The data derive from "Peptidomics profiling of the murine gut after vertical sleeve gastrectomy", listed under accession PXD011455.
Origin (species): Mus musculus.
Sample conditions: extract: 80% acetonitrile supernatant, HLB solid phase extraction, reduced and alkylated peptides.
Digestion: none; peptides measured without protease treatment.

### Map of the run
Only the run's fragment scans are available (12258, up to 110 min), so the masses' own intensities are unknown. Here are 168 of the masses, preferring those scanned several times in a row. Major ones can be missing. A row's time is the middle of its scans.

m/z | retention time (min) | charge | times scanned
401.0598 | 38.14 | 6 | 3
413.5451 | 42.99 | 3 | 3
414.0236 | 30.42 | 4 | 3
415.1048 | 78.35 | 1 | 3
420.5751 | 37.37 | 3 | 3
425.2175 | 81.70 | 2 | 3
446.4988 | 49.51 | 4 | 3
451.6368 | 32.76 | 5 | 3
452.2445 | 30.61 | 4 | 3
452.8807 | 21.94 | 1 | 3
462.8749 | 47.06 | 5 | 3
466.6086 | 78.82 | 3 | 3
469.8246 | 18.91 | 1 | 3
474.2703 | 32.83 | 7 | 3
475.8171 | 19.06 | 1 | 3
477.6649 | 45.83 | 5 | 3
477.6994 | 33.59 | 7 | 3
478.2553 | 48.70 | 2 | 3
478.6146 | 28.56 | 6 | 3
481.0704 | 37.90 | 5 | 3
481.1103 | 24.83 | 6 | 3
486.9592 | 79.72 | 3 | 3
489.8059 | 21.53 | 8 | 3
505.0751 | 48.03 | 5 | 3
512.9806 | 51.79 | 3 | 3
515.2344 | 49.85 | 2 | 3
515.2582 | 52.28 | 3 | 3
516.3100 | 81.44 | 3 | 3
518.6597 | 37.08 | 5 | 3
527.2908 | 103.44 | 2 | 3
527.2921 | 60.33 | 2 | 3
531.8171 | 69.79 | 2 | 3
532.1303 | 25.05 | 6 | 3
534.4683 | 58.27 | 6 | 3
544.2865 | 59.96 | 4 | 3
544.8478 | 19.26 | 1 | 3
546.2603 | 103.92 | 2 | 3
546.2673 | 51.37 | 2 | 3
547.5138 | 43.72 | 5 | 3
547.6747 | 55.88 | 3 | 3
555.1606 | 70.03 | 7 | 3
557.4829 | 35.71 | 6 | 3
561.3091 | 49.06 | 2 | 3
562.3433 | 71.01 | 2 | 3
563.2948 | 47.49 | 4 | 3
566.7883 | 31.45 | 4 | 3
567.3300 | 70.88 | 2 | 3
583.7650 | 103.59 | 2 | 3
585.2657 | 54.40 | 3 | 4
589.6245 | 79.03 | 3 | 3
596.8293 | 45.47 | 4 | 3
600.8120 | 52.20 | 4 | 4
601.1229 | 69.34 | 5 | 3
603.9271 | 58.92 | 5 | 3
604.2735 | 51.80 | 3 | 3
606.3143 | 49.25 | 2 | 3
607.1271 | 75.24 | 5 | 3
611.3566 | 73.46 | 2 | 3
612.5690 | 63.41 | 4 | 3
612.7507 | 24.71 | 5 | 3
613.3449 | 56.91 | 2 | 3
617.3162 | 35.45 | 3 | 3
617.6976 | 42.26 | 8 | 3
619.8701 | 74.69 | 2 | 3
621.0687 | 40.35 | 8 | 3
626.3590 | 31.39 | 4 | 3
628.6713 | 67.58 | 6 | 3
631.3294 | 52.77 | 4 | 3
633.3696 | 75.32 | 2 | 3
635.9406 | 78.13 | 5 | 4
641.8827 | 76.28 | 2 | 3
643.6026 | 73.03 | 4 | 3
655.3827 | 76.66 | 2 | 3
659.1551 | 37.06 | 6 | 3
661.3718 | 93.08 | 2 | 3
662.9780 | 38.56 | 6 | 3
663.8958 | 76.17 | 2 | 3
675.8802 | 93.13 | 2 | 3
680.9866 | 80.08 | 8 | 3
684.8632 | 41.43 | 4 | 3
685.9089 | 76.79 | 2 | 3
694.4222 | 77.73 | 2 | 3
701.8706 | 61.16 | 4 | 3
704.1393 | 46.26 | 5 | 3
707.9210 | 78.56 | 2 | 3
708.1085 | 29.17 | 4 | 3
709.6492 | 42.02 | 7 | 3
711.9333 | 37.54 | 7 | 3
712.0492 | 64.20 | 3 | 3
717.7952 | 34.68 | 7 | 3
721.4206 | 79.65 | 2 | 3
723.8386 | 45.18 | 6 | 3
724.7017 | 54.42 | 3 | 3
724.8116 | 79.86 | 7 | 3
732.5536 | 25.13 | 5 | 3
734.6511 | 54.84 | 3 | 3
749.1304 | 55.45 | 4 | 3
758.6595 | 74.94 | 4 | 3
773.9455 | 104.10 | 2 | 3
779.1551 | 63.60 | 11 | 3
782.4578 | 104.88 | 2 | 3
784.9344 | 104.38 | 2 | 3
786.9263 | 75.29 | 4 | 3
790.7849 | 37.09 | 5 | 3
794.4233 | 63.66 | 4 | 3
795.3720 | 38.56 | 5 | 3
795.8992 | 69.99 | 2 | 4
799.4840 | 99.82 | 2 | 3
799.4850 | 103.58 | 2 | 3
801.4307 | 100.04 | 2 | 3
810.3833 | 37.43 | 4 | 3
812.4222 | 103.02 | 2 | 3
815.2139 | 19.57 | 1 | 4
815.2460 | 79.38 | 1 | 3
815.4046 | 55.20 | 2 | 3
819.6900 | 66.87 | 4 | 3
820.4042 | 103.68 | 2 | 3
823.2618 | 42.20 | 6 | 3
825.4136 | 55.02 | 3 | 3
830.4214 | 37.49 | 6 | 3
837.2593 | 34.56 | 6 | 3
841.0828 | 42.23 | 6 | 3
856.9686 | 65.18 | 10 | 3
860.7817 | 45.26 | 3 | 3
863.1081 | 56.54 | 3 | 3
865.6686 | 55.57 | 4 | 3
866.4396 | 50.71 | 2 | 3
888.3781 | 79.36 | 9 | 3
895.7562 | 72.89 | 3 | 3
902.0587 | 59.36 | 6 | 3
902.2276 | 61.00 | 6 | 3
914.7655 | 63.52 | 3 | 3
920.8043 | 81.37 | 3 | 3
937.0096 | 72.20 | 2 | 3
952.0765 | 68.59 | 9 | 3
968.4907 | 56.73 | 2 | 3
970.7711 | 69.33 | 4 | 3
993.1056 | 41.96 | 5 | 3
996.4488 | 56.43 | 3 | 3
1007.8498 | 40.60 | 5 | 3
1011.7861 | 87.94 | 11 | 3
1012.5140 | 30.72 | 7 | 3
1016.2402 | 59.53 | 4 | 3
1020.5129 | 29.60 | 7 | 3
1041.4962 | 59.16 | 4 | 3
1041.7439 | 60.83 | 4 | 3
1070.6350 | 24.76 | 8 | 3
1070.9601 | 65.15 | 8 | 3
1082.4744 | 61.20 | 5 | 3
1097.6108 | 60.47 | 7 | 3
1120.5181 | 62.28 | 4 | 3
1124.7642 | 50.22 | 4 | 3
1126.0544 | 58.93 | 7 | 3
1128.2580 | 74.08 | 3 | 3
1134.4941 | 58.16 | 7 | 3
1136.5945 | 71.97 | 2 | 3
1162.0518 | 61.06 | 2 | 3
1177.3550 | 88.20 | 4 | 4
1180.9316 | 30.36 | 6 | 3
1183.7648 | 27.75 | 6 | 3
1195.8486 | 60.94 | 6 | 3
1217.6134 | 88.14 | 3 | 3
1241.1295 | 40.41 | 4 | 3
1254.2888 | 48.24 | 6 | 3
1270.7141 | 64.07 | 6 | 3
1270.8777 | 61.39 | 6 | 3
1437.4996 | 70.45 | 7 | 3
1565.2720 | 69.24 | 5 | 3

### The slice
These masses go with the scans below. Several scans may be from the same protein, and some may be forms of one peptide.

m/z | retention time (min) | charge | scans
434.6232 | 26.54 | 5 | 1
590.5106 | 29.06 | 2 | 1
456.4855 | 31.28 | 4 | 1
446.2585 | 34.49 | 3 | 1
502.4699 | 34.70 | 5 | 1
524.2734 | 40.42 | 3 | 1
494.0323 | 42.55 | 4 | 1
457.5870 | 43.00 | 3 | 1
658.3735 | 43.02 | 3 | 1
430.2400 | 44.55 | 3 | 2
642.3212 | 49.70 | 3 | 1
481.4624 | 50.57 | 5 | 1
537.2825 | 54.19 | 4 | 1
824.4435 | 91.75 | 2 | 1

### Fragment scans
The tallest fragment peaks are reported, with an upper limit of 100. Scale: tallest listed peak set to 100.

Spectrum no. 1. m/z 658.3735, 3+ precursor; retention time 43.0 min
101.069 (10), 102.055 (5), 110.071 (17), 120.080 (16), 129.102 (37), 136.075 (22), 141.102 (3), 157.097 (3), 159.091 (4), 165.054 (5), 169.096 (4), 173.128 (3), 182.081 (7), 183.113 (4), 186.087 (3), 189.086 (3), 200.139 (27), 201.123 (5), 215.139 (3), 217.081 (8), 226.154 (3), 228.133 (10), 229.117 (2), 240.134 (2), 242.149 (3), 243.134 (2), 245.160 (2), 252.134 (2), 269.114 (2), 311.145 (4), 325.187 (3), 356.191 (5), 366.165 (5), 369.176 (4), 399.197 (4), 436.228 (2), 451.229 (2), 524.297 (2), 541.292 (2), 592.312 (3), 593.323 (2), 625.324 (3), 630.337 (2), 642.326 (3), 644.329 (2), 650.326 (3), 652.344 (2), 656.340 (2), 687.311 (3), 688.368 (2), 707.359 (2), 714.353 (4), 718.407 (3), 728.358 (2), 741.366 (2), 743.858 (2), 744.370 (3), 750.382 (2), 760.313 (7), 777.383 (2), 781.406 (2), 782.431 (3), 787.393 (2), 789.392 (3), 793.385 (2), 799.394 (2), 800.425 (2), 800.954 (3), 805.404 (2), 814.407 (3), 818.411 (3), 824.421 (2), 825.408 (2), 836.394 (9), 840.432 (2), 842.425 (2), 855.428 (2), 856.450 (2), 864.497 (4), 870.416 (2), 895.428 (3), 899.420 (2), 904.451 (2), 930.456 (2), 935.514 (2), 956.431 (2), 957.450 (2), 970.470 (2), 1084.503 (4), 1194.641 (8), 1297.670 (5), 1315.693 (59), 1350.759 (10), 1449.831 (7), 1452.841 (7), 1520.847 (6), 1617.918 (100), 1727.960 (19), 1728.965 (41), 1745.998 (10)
Likeliest peptide: NIQPAVGQFQKARKLQF
Probability correct: 85%
Assigned peaks: y11+ = 1350.759 | y12+ +V = 1449.831 | y13+ +A = 1520.847 | y14+ +P = 1617.918 | b2+ +NI = 228.133 | b3+ +Q = 356.191 | y14-NH3++ = 800.954 | y15-NH3+ = 1728.965 | a2+ = 200.139 | internal-PAVG = 325.187 | imm Q = 101.069 | imm F = 120.080

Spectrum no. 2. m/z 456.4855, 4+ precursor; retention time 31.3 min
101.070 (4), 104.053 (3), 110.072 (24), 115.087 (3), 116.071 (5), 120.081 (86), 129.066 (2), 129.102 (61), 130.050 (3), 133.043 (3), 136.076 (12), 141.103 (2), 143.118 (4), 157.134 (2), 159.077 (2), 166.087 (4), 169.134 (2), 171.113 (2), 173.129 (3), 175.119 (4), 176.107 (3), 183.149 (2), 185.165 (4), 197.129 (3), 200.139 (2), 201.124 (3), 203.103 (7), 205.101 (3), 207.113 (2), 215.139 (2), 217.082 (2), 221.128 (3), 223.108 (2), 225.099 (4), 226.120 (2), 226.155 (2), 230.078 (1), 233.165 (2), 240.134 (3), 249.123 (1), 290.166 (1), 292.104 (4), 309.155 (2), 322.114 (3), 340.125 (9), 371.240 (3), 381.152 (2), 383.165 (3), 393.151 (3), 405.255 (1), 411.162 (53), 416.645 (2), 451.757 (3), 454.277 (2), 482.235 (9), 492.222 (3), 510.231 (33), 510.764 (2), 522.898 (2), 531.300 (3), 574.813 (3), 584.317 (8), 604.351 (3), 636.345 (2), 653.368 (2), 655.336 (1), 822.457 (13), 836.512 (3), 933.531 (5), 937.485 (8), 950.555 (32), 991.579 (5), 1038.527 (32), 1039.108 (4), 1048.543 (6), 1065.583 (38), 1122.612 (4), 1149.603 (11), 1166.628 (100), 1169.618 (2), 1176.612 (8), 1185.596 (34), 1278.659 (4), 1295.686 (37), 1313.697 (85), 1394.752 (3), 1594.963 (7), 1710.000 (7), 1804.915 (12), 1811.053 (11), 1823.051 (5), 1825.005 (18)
Likeliest peptide: HSDAVFTDNYTRLRK
Probability correct: 99%
Assigned peaks: y6+ = 836.512 | y7+ +N = 950.555 | y8+ +D = 1065.583 | y9+ +T = 1166.628 | y10+ +F = 1313.697 | b2+ +HS = 225.099 | b3+ +D = 340.125 | b4+ +A = 411.162 | b5+ +V = 510.231 | y1-H2O+ = 129.102 | y3-NH3++ = 200.139 | y7-NH3+ = 933.531 | y9-NH3+ = 1149.603 | y9-H2O++ = 574.813 | y10-H2O+ = 1295.686 | y11-H2O+ = 1394.752 | b3-H2O+ = 322.114 | b4-H2O+ = 393.151 | b5-H2O+ = 492.222 | a4+ = 383.165 | a5+ = 482.235 | internal-AV-CO = 143.118 | internal-AV = 171.113 | internal-TD = 217.082 | internal-FT-CO = 221.128 | internal-DN = 230.078 | internal-FT = 249.123 | internal-TRL = 371.240 | imm H = 110.072 | imm F = 120.081 | imm Y = 136.076

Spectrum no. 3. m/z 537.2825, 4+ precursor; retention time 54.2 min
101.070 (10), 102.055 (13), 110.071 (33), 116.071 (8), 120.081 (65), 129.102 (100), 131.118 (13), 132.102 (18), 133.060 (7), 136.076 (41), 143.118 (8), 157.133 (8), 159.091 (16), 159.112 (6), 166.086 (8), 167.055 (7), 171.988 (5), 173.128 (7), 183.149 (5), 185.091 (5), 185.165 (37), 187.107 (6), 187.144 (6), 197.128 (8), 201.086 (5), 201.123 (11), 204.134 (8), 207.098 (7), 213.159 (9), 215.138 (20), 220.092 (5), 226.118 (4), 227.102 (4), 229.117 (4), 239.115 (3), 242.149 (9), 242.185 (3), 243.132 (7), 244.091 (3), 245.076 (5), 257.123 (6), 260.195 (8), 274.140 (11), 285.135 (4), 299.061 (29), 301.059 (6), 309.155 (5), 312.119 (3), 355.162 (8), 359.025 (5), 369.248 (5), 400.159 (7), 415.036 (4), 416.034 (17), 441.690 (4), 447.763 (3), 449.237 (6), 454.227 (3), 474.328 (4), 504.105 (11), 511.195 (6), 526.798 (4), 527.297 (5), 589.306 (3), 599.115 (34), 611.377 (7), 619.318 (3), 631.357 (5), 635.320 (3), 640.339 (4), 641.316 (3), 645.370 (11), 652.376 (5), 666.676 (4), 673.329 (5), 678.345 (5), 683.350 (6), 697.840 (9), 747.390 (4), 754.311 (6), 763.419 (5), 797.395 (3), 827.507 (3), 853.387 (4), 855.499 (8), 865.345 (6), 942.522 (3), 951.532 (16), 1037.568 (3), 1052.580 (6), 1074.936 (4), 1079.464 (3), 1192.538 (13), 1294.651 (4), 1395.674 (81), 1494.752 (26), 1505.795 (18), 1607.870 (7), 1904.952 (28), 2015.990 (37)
Likeliest peptide: LQDFHPEQVTGPWHTLKL
Probability correct: 99%
Assigned peaks: y1+ +L = 132.102 | y2+ +K = 260.195 | y3++ +L = 187.144 | y4+ +T = 474.328 | y5+ +H = 611.377 | y7++ +PW = 447.763 | y8+ +G = 951.532 | y9+ +T = 1052.580 | y9++ = 526.798 | y13+ = 1505.795 | y16+ +DFH = 1904.952 | y17+++ +Q = 678.345 | b2+ +LQ = 242.149 | b5+ +DFH = 641.316 | y2-H2O+ = 242.185 | y11-H2O++ = 631.357 | y17-NH3+ = 2015.990 | internal-PEQ = 355.162 | internal-DFH = 400.159 | internal-PEQV = 454.227 | internal-PWHTLK = 763.419 | imm Q = 101.070 | imm E = 102.055 | imm H = 110.071 | imm F = 120.081 | imm W = 159.091

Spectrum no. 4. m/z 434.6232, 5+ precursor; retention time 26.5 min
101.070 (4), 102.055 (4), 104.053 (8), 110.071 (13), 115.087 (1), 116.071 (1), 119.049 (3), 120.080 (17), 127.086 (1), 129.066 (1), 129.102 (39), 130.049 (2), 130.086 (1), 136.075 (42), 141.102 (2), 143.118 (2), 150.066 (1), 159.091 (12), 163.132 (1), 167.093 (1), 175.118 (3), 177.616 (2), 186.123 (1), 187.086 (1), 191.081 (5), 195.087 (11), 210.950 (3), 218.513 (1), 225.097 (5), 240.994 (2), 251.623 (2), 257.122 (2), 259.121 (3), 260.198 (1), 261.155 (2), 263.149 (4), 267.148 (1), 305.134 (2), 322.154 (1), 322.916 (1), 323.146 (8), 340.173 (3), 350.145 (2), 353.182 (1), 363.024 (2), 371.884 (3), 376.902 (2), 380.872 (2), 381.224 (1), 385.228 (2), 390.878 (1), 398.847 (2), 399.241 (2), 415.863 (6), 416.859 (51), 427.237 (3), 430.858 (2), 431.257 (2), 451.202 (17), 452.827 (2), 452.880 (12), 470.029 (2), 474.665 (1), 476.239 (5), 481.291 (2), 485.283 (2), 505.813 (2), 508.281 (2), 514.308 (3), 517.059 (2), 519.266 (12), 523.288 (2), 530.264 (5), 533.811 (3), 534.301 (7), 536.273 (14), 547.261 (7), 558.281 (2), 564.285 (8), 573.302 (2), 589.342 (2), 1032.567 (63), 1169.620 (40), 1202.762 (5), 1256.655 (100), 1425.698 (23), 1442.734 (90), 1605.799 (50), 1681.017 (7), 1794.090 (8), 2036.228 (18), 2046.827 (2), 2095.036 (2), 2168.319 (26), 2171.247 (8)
Likeliest peptide: GHQQLYWSHPRKFGQGSR
Probability correct: 98%
Assigned peaks: y1+ +R = 175.118 | y9+ = 1032.567 | y10+ +H = 1169.620 | y11+ +S = 1256.655 | y12+ +W = 1442.734 | y13+ +Y = 1605.799 | b2+ +GH = 195.087 | b3+ +Q = 323.146 | b4+ +Q = 451.202 | b5+ +L = 564.285 | y12-NH3+ = 1425.698 | y17-NH3+ = 2095.036 | b3-H2O+ = 305.134 | b5-NH3+ = 547.261 | a2+ = 167.093 | internal-SH = 225.097 | internal-QQ = 257.122 | imm Q = 101.070 | imm H = 110.071 | imm F = 120.080 | imm Y = 136.075 | imm W = 159.091

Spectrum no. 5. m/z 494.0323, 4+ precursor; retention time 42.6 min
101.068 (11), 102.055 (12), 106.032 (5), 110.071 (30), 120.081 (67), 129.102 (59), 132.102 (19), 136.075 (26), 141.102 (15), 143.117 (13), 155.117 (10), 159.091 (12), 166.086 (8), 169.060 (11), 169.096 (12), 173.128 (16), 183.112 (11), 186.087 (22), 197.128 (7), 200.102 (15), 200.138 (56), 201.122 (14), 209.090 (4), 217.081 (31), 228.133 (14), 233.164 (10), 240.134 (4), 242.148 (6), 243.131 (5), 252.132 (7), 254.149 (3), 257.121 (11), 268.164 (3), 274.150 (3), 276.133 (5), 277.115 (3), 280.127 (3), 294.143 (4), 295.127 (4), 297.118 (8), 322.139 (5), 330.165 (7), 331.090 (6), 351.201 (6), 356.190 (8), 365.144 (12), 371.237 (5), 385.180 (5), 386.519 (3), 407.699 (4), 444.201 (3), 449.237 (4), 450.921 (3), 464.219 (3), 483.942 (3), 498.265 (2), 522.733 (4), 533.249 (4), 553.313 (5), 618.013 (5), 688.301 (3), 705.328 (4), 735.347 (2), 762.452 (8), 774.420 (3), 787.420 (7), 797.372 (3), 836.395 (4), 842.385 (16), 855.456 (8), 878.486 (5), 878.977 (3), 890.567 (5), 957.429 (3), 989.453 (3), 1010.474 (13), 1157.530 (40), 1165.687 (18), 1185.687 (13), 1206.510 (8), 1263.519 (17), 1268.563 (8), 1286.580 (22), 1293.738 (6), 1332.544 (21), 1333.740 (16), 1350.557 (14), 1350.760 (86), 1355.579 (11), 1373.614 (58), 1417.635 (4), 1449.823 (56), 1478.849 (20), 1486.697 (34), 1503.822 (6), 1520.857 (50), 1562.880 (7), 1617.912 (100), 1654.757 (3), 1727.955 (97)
Same neutral mass as scan 1, at another charge and at about the same time. Shared peaks include scan 1's b2+, b3+, y11+, y12+, y13+ and y14+.
Likeliest peptide: NIQPAVGQFQKARKLQF
Probability correct: 99%
Assigned peaks: y1+ +F = 166.086 | y2+ +Q = 294.143 | y4++ +KL = 268.164 | y6+ +AR = 762.452 | y9+ +FQK = 1165.687 | y10+ +Q = 1293.738 | y11+ +G = 1350.760 | y11+++ = 450.921 | y12+ +V = 1449.823 | y12+++ = 483.942 | y13+ +A = 1520.857 | y14+ +P = 1617.912 | b2+ +NI = 228.133 | b3+ +Q = 356.190 | y2-H2O+ = 276.133 | y2-NH3+ = 277.115 | y11-NH3+ = 1333.740 | y13-NH3+ = 1503.822 | a2+ = 200.138 | imm F = 120.081

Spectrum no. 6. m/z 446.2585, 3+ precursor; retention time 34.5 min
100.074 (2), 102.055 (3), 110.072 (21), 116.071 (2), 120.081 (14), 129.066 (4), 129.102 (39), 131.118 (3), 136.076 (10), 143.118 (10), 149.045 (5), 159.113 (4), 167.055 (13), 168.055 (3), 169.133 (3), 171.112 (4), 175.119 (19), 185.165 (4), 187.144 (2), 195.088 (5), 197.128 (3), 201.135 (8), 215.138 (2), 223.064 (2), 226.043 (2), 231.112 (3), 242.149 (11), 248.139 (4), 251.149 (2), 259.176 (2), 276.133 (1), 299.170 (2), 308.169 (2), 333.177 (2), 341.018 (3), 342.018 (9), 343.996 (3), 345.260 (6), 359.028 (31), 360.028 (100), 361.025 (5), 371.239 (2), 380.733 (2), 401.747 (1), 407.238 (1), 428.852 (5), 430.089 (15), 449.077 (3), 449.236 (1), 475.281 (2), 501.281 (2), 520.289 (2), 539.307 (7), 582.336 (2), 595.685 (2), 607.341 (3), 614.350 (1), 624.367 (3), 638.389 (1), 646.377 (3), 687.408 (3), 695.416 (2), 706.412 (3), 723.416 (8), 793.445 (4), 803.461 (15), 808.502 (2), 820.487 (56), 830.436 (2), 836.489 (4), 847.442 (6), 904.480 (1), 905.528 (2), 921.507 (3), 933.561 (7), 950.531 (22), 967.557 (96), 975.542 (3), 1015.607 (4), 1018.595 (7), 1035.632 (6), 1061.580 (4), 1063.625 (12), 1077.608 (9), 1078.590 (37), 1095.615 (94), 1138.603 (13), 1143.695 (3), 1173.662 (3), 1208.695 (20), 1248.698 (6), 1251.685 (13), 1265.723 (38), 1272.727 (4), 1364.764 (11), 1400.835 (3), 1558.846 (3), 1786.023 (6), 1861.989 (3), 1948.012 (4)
Likeliest peptide: AGLQFPVGRVHR
Probability correct: 99%
Assigned peaks: y1+ +R = 175.119 | y5+ = 624.367 | y7+ +PV = 820.487 | y8+ +F = 967.557 | y9+ +Q = 1095.615 | y10+ +L = 1208.695 | y11+ +G = 1265.723 | b2+ +AG = 129.066 | b3+ +L = 242.149 | y5-NH3+ = 607.341 | y6-NH3+ = 706.412 | y7-NH3+ = 803.461 | y8-NH3+ = 950.531 | y9-NH3+ = 1078.590 | y11-NH3+ = 1248.698 | internal-GL-CO = 143.118 | internal-PV-CO = 169.133 | internal-GL = 171.112 | internal-PV = 197.128 | internal-QF-CO = 248.139 | internal-QF = 276.133 | internal-GLQ = 299.170 | internal-PVGRVH = 646.377 | imm H = 110.072 | imm F = 120.081

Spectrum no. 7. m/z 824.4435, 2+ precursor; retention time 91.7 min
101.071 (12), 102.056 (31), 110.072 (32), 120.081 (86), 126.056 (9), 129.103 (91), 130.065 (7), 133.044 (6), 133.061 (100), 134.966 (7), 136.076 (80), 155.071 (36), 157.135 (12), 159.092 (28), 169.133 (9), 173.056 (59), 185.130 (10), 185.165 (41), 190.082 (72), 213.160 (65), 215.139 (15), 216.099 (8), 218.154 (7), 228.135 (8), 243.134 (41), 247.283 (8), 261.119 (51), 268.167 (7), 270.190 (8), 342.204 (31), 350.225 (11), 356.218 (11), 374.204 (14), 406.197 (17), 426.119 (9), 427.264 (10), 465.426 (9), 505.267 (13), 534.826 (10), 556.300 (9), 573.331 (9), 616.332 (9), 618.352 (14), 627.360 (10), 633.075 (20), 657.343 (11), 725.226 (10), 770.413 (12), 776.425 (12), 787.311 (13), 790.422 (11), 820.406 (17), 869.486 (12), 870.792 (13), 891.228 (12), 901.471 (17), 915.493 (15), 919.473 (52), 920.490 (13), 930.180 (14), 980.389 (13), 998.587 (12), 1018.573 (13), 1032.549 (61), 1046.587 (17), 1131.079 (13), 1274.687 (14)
Likeliest peptide: VLEYLTAEILELAGN
Probability correct: 99%
Assigned peaks: y1+ +N = 133.061 | y2+ +G = 190.082 | y3+ +A = 261.119 | y4+ +L = 374.204 | y6+ +LE = 616.332 | b2+ +VL = 213.160 | b3+ +E = 342.204 | b4+ +Y = 505.267 | b5+ +L = 618.352 | b8+ +TAE = 919.473 | b9+ +I = 1032.549 | b11+ +LE = 1274.687 | y2-NH3+ = 173.056 | b8-H2O+ = 901.471 | a2+ = 185.165 | internal-LA-CO = 157.135 | internal-LA = 185.130 | internal-LT = 215.139 | internal-LE = 243.134 | internal-EIL = 356.218 | internal-LEY = 406.197 | imm E = 102.056 | imm Y = 136.076

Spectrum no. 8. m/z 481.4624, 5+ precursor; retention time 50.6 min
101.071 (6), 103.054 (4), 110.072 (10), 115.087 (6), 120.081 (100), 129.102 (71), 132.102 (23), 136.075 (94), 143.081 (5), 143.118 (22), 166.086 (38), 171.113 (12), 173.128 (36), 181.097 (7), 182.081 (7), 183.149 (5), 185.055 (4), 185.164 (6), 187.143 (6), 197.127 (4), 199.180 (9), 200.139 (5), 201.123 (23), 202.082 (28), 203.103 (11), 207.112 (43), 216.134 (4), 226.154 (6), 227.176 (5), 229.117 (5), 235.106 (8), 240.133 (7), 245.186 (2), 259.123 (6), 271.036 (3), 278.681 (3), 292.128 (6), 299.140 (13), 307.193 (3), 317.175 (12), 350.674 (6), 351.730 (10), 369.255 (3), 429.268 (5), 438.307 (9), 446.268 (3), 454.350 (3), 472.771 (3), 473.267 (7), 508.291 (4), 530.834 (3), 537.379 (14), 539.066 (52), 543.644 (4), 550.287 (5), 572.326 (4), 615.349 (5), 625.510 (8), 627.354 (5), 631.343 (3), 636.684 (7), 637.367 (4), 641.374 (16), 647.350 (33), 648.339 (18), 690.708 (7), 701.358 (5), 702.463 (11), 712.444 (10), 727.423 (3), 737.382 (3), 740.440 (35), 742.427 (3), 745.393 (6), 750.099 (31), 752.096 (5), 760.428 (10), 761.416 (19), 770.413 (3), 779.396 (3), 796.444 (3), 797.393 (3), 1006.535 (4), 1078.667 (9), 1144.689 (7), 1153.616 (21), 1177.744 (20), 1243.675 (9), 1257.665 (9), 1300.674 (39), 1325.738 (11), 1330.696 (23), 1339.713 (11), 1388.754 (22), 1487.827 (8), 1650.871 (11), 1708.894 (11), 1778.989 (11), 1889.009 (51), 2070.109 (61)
Likeliest peptide: VAYYQKYVDEASKKEIKDIL
Probability correct: 99%
Assigned peaks: y1+ +L = 132.102 | y2+ +I = 245.186 | y10+ = 1144.689 | y11++ +E = 637.367 | y12+ +D = 1388.754 | y13+ +V = 1487.827 | y15+ +KY = 1778.989 | y17+ +YQ = 2070.109 | y17+++ = 690.708 | b2+ +VA = 171.113 | y2-H2O+ = 227.176 | a2+ = 143.118 | internal-SKKE = 473.267 | imm Q = 101.071 | imm Y = 136.075

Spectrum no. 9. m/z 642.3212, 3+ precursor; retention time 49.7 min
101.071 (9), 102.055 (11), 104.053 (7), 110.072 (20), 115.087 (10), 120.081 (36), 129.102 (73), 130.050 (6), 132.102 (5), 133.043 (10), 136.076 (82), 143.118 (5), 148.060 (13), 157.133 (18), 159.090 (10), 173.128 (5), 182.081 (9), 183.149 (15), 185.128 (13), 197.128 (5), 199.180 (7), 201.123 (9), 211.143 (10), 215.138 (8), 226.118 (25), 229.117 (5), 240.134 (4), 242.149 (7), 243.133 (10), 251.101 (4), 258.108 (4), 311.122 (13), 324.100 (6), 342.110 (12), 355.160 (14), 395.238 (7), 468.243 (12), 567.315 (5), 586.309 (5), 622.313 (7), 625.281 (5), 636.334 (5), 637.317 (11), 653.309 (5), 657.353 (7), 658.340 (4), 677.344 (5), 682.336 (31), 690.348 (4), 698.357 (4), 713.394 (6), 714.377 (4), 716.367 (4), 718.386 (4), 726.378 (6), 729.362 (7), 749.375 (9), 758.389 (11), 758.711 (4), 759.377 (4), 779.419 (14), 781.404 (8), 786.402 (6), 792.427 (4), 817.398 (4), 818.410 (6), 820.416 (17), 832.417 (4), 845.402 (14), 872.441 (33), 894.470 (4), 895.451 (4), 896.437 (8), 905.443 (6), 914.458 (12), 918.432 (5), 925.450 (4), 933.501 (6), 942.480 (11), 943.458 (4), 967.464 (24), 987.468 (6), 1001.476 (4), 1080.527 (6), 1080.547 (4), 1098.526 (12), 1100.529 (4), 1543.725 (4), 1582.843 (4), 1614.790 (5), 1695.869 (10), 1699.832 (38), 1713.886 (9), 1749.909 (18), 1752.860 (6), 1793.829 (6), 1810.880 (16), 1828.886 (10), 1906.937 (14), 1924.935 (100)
Likeliest peptide: PQEIVDYIADKKDVYE
Probability correct: 99%
Assigned peaks: y1+ +E = 148.060 | y2+ +Y = 311.122 | y5+ +KDV = 653.309 | y6+ +K = 781.404 | y7+ +D = 896.437 | y8+ +A = 967.464 | y9+ +I = 1080.547 | y10++ +Y = 622.313 | y12++ +VD = 729.362 | y14+ +EI = 1699.832 | y15++ +Q = 914.458 | b2+ +PQ = 226.118 | b3+ +E = 355.160 | b4+ +I = 468.243 | b5+ +V = 567.315 | b6+ +D = 682.336 | b7+ +Y = 845.402 | b13++ = 758.389 | y1-H2O+ = 130.050 | y15-NH3+ = 1810.880 | y15-H2O++ = 905.443 | b13-H2O++ = 749.375 | imm Q = 101.071 | imm E = 102.055 | imm Y = 136.076

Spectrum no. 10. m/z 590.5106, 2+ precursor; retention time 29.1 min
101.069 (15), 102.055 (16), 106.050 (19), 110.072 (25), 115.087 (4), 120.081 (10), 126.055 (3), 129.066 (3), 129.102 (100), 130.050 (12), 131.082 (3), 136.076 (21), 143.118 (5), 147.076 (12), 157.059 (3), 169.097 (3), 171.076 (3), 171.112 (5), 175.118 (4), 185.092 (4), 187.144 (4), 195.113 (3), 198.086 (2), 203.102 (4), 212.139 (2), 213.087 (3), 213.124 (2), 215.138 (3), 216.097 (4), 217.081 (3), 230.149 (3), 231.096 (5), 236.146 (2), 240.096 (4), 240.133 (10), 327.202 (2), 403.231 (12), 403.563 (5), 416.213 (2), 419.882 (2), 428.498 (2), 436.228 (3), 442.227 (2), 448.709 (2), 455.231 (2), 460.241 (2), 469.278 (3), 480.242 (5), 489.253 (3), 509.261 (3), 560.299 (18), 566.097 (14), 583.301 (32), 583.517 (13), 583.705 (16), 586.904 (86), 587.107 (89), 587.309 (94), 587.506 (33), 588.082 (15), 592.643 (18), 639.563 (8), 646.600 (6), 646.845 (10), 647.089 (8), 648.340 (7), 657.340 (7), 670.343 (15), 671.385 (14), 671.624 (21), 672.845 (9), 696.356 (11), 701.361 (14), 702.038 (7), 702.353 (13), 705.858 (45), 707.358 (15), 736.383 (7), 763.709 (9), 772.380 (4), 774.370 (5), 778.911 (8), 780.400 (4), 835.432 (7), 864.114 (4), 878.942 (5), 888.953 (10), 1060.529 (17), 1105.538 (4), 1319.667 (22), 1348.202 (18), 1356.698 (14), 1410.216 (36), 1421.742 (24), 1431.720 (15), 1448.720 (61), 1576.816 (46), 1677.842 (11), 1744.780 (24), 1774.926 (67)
Likeliest peptide: no peptide assigned

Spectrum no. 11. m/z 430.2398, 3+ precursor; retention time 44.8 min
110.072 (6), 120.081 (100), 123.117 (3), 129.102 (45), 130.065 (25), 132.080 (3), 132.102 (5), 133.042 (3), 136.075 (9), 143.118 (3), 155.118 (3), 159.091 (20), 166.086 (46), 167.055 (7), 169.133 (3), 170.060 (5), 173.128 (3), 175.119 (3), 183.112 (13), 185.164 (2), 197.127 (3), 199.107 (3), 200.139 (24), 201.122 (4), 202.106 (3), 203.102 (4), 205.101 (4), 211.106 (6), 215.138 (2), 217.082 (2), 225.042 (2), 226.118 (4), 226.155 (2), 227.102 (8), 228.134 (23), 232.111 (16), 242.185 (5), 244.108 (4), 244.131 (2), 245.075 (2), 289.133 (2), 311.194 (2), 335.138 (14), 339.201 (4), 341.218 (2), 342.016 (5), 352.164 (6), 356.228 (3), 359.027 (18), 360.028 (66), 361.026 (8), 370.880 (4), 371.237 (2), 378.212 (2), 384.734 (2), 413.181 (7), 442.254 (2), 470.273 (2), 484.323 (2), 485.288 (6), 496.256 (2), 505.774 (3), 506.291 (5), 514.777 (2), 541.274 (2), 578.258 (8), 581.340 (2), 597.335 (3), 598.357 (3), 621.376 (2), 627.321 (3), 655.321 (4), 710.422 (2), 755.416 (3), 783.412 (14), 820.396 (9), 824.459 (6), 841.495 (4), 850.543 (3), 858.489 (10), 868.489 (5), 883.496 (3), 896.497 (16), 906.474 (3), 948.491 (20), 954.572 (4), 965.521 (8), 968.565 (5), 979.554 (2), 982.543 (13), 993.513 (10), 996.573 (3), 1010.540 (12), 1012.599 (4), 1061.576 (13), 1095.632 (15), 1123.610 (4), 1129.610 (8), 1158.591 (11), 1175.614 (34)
Likeliest peptide: no confident match

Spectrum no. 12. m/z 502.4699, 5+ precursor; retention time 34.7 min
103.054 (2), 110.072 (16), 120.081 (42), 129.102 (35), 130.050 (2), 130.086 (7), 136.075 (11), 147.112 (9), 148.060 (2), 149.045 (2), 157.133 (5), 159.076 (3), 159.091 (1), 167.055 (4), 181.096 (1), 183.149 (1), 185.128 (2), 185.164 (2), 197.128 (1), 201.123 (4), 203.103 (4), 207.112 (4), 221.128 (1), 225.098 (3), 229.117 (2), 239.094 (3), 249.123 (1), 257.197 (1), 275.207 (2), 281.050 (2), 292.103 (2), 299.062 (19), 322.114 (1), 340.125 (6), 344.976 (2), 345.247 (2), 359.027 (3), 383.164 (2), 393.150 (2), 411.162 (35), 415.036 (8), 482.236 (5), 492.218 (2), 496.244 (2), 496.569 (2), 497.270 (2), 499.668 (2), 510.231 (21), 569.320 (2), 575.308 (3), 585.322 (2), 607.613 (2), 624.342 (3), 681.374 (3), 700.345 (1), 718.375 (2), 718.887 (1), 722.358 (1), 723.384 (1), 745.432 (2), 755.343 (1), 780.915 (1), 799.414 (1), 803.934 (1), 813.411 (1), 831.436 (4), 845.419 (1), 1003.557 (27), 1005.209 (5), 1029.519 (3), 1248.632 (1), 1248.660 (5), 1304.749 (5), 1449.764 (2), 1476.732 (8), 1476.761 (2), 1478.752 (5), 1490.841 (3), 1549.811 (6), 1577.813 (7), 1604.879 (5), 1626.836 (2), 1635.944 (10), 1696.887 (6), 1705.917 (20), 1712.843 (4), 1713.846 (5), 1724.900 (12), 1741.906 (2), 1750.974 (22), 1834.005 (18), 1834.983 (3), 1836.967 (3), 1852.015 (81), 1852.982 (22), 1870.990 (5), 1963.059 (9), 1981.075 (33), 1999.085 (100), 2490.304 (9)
Relative to scan 2, the neutral mass is about 685.40 Da heavier. Shared peaks include scan 2's b2+, b3+, b4+ and b5+. Moved by the same mass: scan 2's y7+ to 1635.944 (y13+ here), y8+ to 1750.974 (y14+ here), y9+ to 1852.015 (y15+ here), y10+ to 1999.085 (y16+ here).
Likeliest peptide: HSDAVFTDNYTRLRKQMAVKK
Probability correct: 90%
Assigned peaks: y1+ +K = 147.112 | y2+ +K = 275.207 | y13+ = 1635.944 | y14+ +D = 1750.974 | y15+ +T = 1852.015 | y16+ +F = 1999.085 | b2+ +HS = 225.098 | b3+ +D = 340.125 | b4+ +A = 411.162 | b5+ +V = 510.231 | y1-H2O+ = 129.102 | y1-NH3+ = 130.086 | y2-H2O+ = 257.197 | y15-H2O+ = 1834.005 | y15-NH3+ = 1834.983 | y16-H2O+ = 1981.075 | b3-H2O+ = 322.114 | b4-H2O+ = 393.150 | b5-H2O+ = 492.218 | a4+ = 383.164 | a5+ = 482.236 | internal-FT-CO = 221.128 | internal-FT = 249.123 | imm H = 110.072 | imm F = 120.081 | imm Y = 136.075

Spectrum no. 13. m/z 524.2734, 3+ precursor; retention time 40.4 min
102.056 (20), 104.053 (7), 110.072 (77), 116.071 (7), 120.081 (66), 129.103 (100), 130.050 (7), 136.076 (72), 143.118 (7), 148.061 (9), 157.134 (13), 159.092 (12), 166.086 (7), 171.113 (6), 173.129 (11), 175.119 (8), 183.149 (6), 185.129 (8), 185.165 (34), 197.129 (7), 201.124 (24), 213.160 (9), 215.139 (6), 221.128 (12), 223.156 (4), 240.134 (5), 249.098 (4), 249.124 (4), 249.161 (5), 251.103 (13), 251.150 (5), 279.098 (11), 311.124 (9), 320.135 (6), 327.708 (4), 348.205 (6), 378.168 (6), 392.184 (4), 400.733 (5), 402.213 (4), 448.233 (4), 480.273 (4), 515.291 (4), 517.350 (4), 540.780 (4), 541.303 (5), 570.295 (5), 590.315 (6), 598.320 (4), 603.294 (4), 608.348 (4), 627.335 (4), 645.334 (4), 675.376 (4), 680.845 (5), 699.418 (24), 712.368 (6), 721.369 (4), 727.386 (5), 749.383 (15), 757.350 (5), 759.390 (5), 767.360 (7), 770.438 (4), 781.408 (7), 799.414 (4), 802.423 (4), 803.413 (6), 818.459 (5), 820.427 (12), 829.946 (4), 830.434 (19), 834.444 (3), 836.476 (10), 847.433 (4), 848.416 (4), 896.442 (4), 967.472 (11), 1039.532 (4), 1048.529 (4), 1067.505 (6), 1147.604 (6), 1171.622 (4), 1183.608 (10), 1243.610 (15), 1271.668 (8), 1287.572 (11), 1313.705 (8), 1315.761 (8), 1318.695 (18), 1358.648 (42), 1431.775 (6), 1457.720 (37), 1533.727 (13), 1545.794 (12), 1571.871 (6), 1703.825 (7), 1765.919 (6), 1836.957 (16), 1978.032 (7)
Compared with scan 9, this peptide measures about 354.14 Da lighter. Shared peaks include scan 9's y1+, y2+, y6+, y7+ and y8+.
Likeliest peptide: IVDYIADKKDVYE
Probability correct: 99%
Assigned peaks: y1+ +E = 148.061 | y2+ +Y = 311.124 | y6+ = 781.408 | y7+ +D = 896.442 | y8+ +A = 967.472 | y9++ +I = 540.780 | y10+ +Y = 1243.610 | y11+ +D = 1358.648 | y12+ +V = 1457.720 | b2+ +IV = 213.160 | b6+ = 675.376 | b12++ = 712.368 | y1-H2O+ = 130.050 | y3-H2O+ = 392.184 | b9-NH3++ = 515.291 | a2+ = 185.165 | internal-VDY = 378.168 | imm E = 102.056 | imm Y = 136.076

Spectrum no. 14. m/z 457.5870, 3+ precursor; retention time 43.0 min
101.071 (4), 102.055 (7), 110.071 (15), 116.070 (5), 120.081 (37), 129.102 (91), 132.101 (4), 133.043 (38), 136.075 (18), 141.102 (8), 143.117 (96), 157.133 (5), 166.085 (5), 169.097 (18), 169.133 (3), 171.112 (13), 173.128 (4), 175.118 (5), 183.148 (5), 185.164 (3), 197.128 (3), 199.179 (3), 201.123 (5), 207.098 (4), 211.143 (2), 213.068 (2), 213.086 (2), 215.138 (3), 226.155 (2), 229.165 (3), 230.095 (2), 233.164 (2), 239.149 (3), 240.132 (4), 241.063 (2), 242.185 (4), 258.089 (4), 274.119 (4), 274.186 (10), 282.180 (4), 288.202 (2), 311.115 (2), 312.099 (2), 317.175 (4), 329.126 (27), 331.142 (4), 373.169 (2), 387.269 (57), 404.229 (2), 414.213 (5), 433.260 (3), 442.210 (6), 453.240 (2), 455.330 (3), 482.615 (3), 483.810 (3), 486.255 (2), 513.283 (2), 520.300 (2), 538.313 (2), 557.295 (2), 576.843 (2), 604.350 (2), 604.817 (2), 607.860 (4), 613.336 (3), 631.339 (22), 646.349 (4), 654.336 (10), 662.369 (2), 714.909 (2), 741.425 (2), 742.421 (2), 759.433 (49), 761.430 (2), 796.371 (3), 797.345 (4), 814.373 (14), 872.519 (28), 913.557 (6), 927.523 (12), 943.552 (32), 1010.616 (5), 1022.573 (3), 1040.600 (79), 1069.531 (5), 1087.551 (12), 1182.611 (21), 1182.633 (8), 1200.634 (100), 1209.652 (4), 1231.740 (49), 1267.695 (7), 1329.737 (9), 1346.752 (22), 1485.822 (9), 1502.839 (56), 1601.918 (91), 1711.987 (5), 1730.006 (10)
Likeliest peptide: GIC(cam)PAIKEDVRL
Probability correct: 99%
Assigned peaks: y1+ +L = 132.101 | y2+ +R = 288.202 | y3+ +V = 387.269 | y5+ +ED = 631.339 | y6+ +K = 759.433 | y7+ +I = 872.519 | y8+ +A = 943.552 | y9+ +P = 1040.600 | y10+ +C(cam) = 1200.634 | b2+ +GI = 171.112 | b3+ +C(cam) = 331.142 | y6-H2O+ = 741.425 | y10-H2O+ = 1182.633 | a2+ = 143.117 | internal-PAI = 282.180 | internal-C(cam)PA = 329.126 | internal-KED = 373.169 | internal-IC(cam)PA = 442.210 | internal-IKED = 486.255 | imm E = 102.055 | imm C(cam) = 133.043

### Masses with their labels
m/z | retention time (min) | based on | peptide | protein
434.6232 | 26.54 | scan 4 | GHQQLYWSHPRKFGQGSR | Rps29
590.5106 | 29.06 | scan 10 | unknown | -
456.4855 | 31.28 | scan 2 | HSDAVFTDNYTRLRK | Vip
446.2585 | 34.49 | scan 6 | AGLQFPVGRVHR | H2ac4 (or a close relative)
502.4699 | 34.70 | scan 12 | HSDAVFTDNYTRLRKQMAVKK | Vip
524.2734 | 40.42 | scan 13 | IVDYIADKKDVYE | Ndufab1
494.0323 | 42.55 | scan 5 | NIQPAVGQFQKARKLQF | Ces2g
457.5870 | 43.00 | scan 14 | GIC(cam)PAIKEDVRL | Scgb1b20
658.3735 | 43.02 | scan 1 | NIQPAVGQFQKARKLQF | Ces2g
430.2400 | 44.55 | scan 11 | unknown | -
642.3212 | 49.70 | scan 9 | PQEIVDYIADKKDVYE | Ndufab1
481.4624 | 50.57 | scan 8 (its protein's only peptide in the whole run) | VAYYQKYVDEASKKEIKDIL | Rps16 (rests on one peptide)
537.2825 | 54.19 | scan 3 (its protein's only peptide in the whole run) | LQDFHPEQVTGPWHTLKL | Lcn11 (rests on one peptide)
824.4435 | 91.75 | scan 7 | VLEYLTAEILELAGN | H2ac4 (or a close relative)

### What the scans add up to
- Scans 2 and 12: 2 peptides of VIP peptides (Vip, P32648). These scans cover residues 125-145 of its 170 residues.
- Scans 6 and 7: 2 peptides of Histone H2A type 1-B (H2ac4, C0HKE1). These scans cover residues 22-33 and 55-69 of its 130 residues. Each could also come from a close relative.
- Scans 9 and 13: 2 peptides of Acyl carrier protein, mitochondrial (Ndufab1, Q9CR21). These scans cover residues 141-156 of its 156 residues.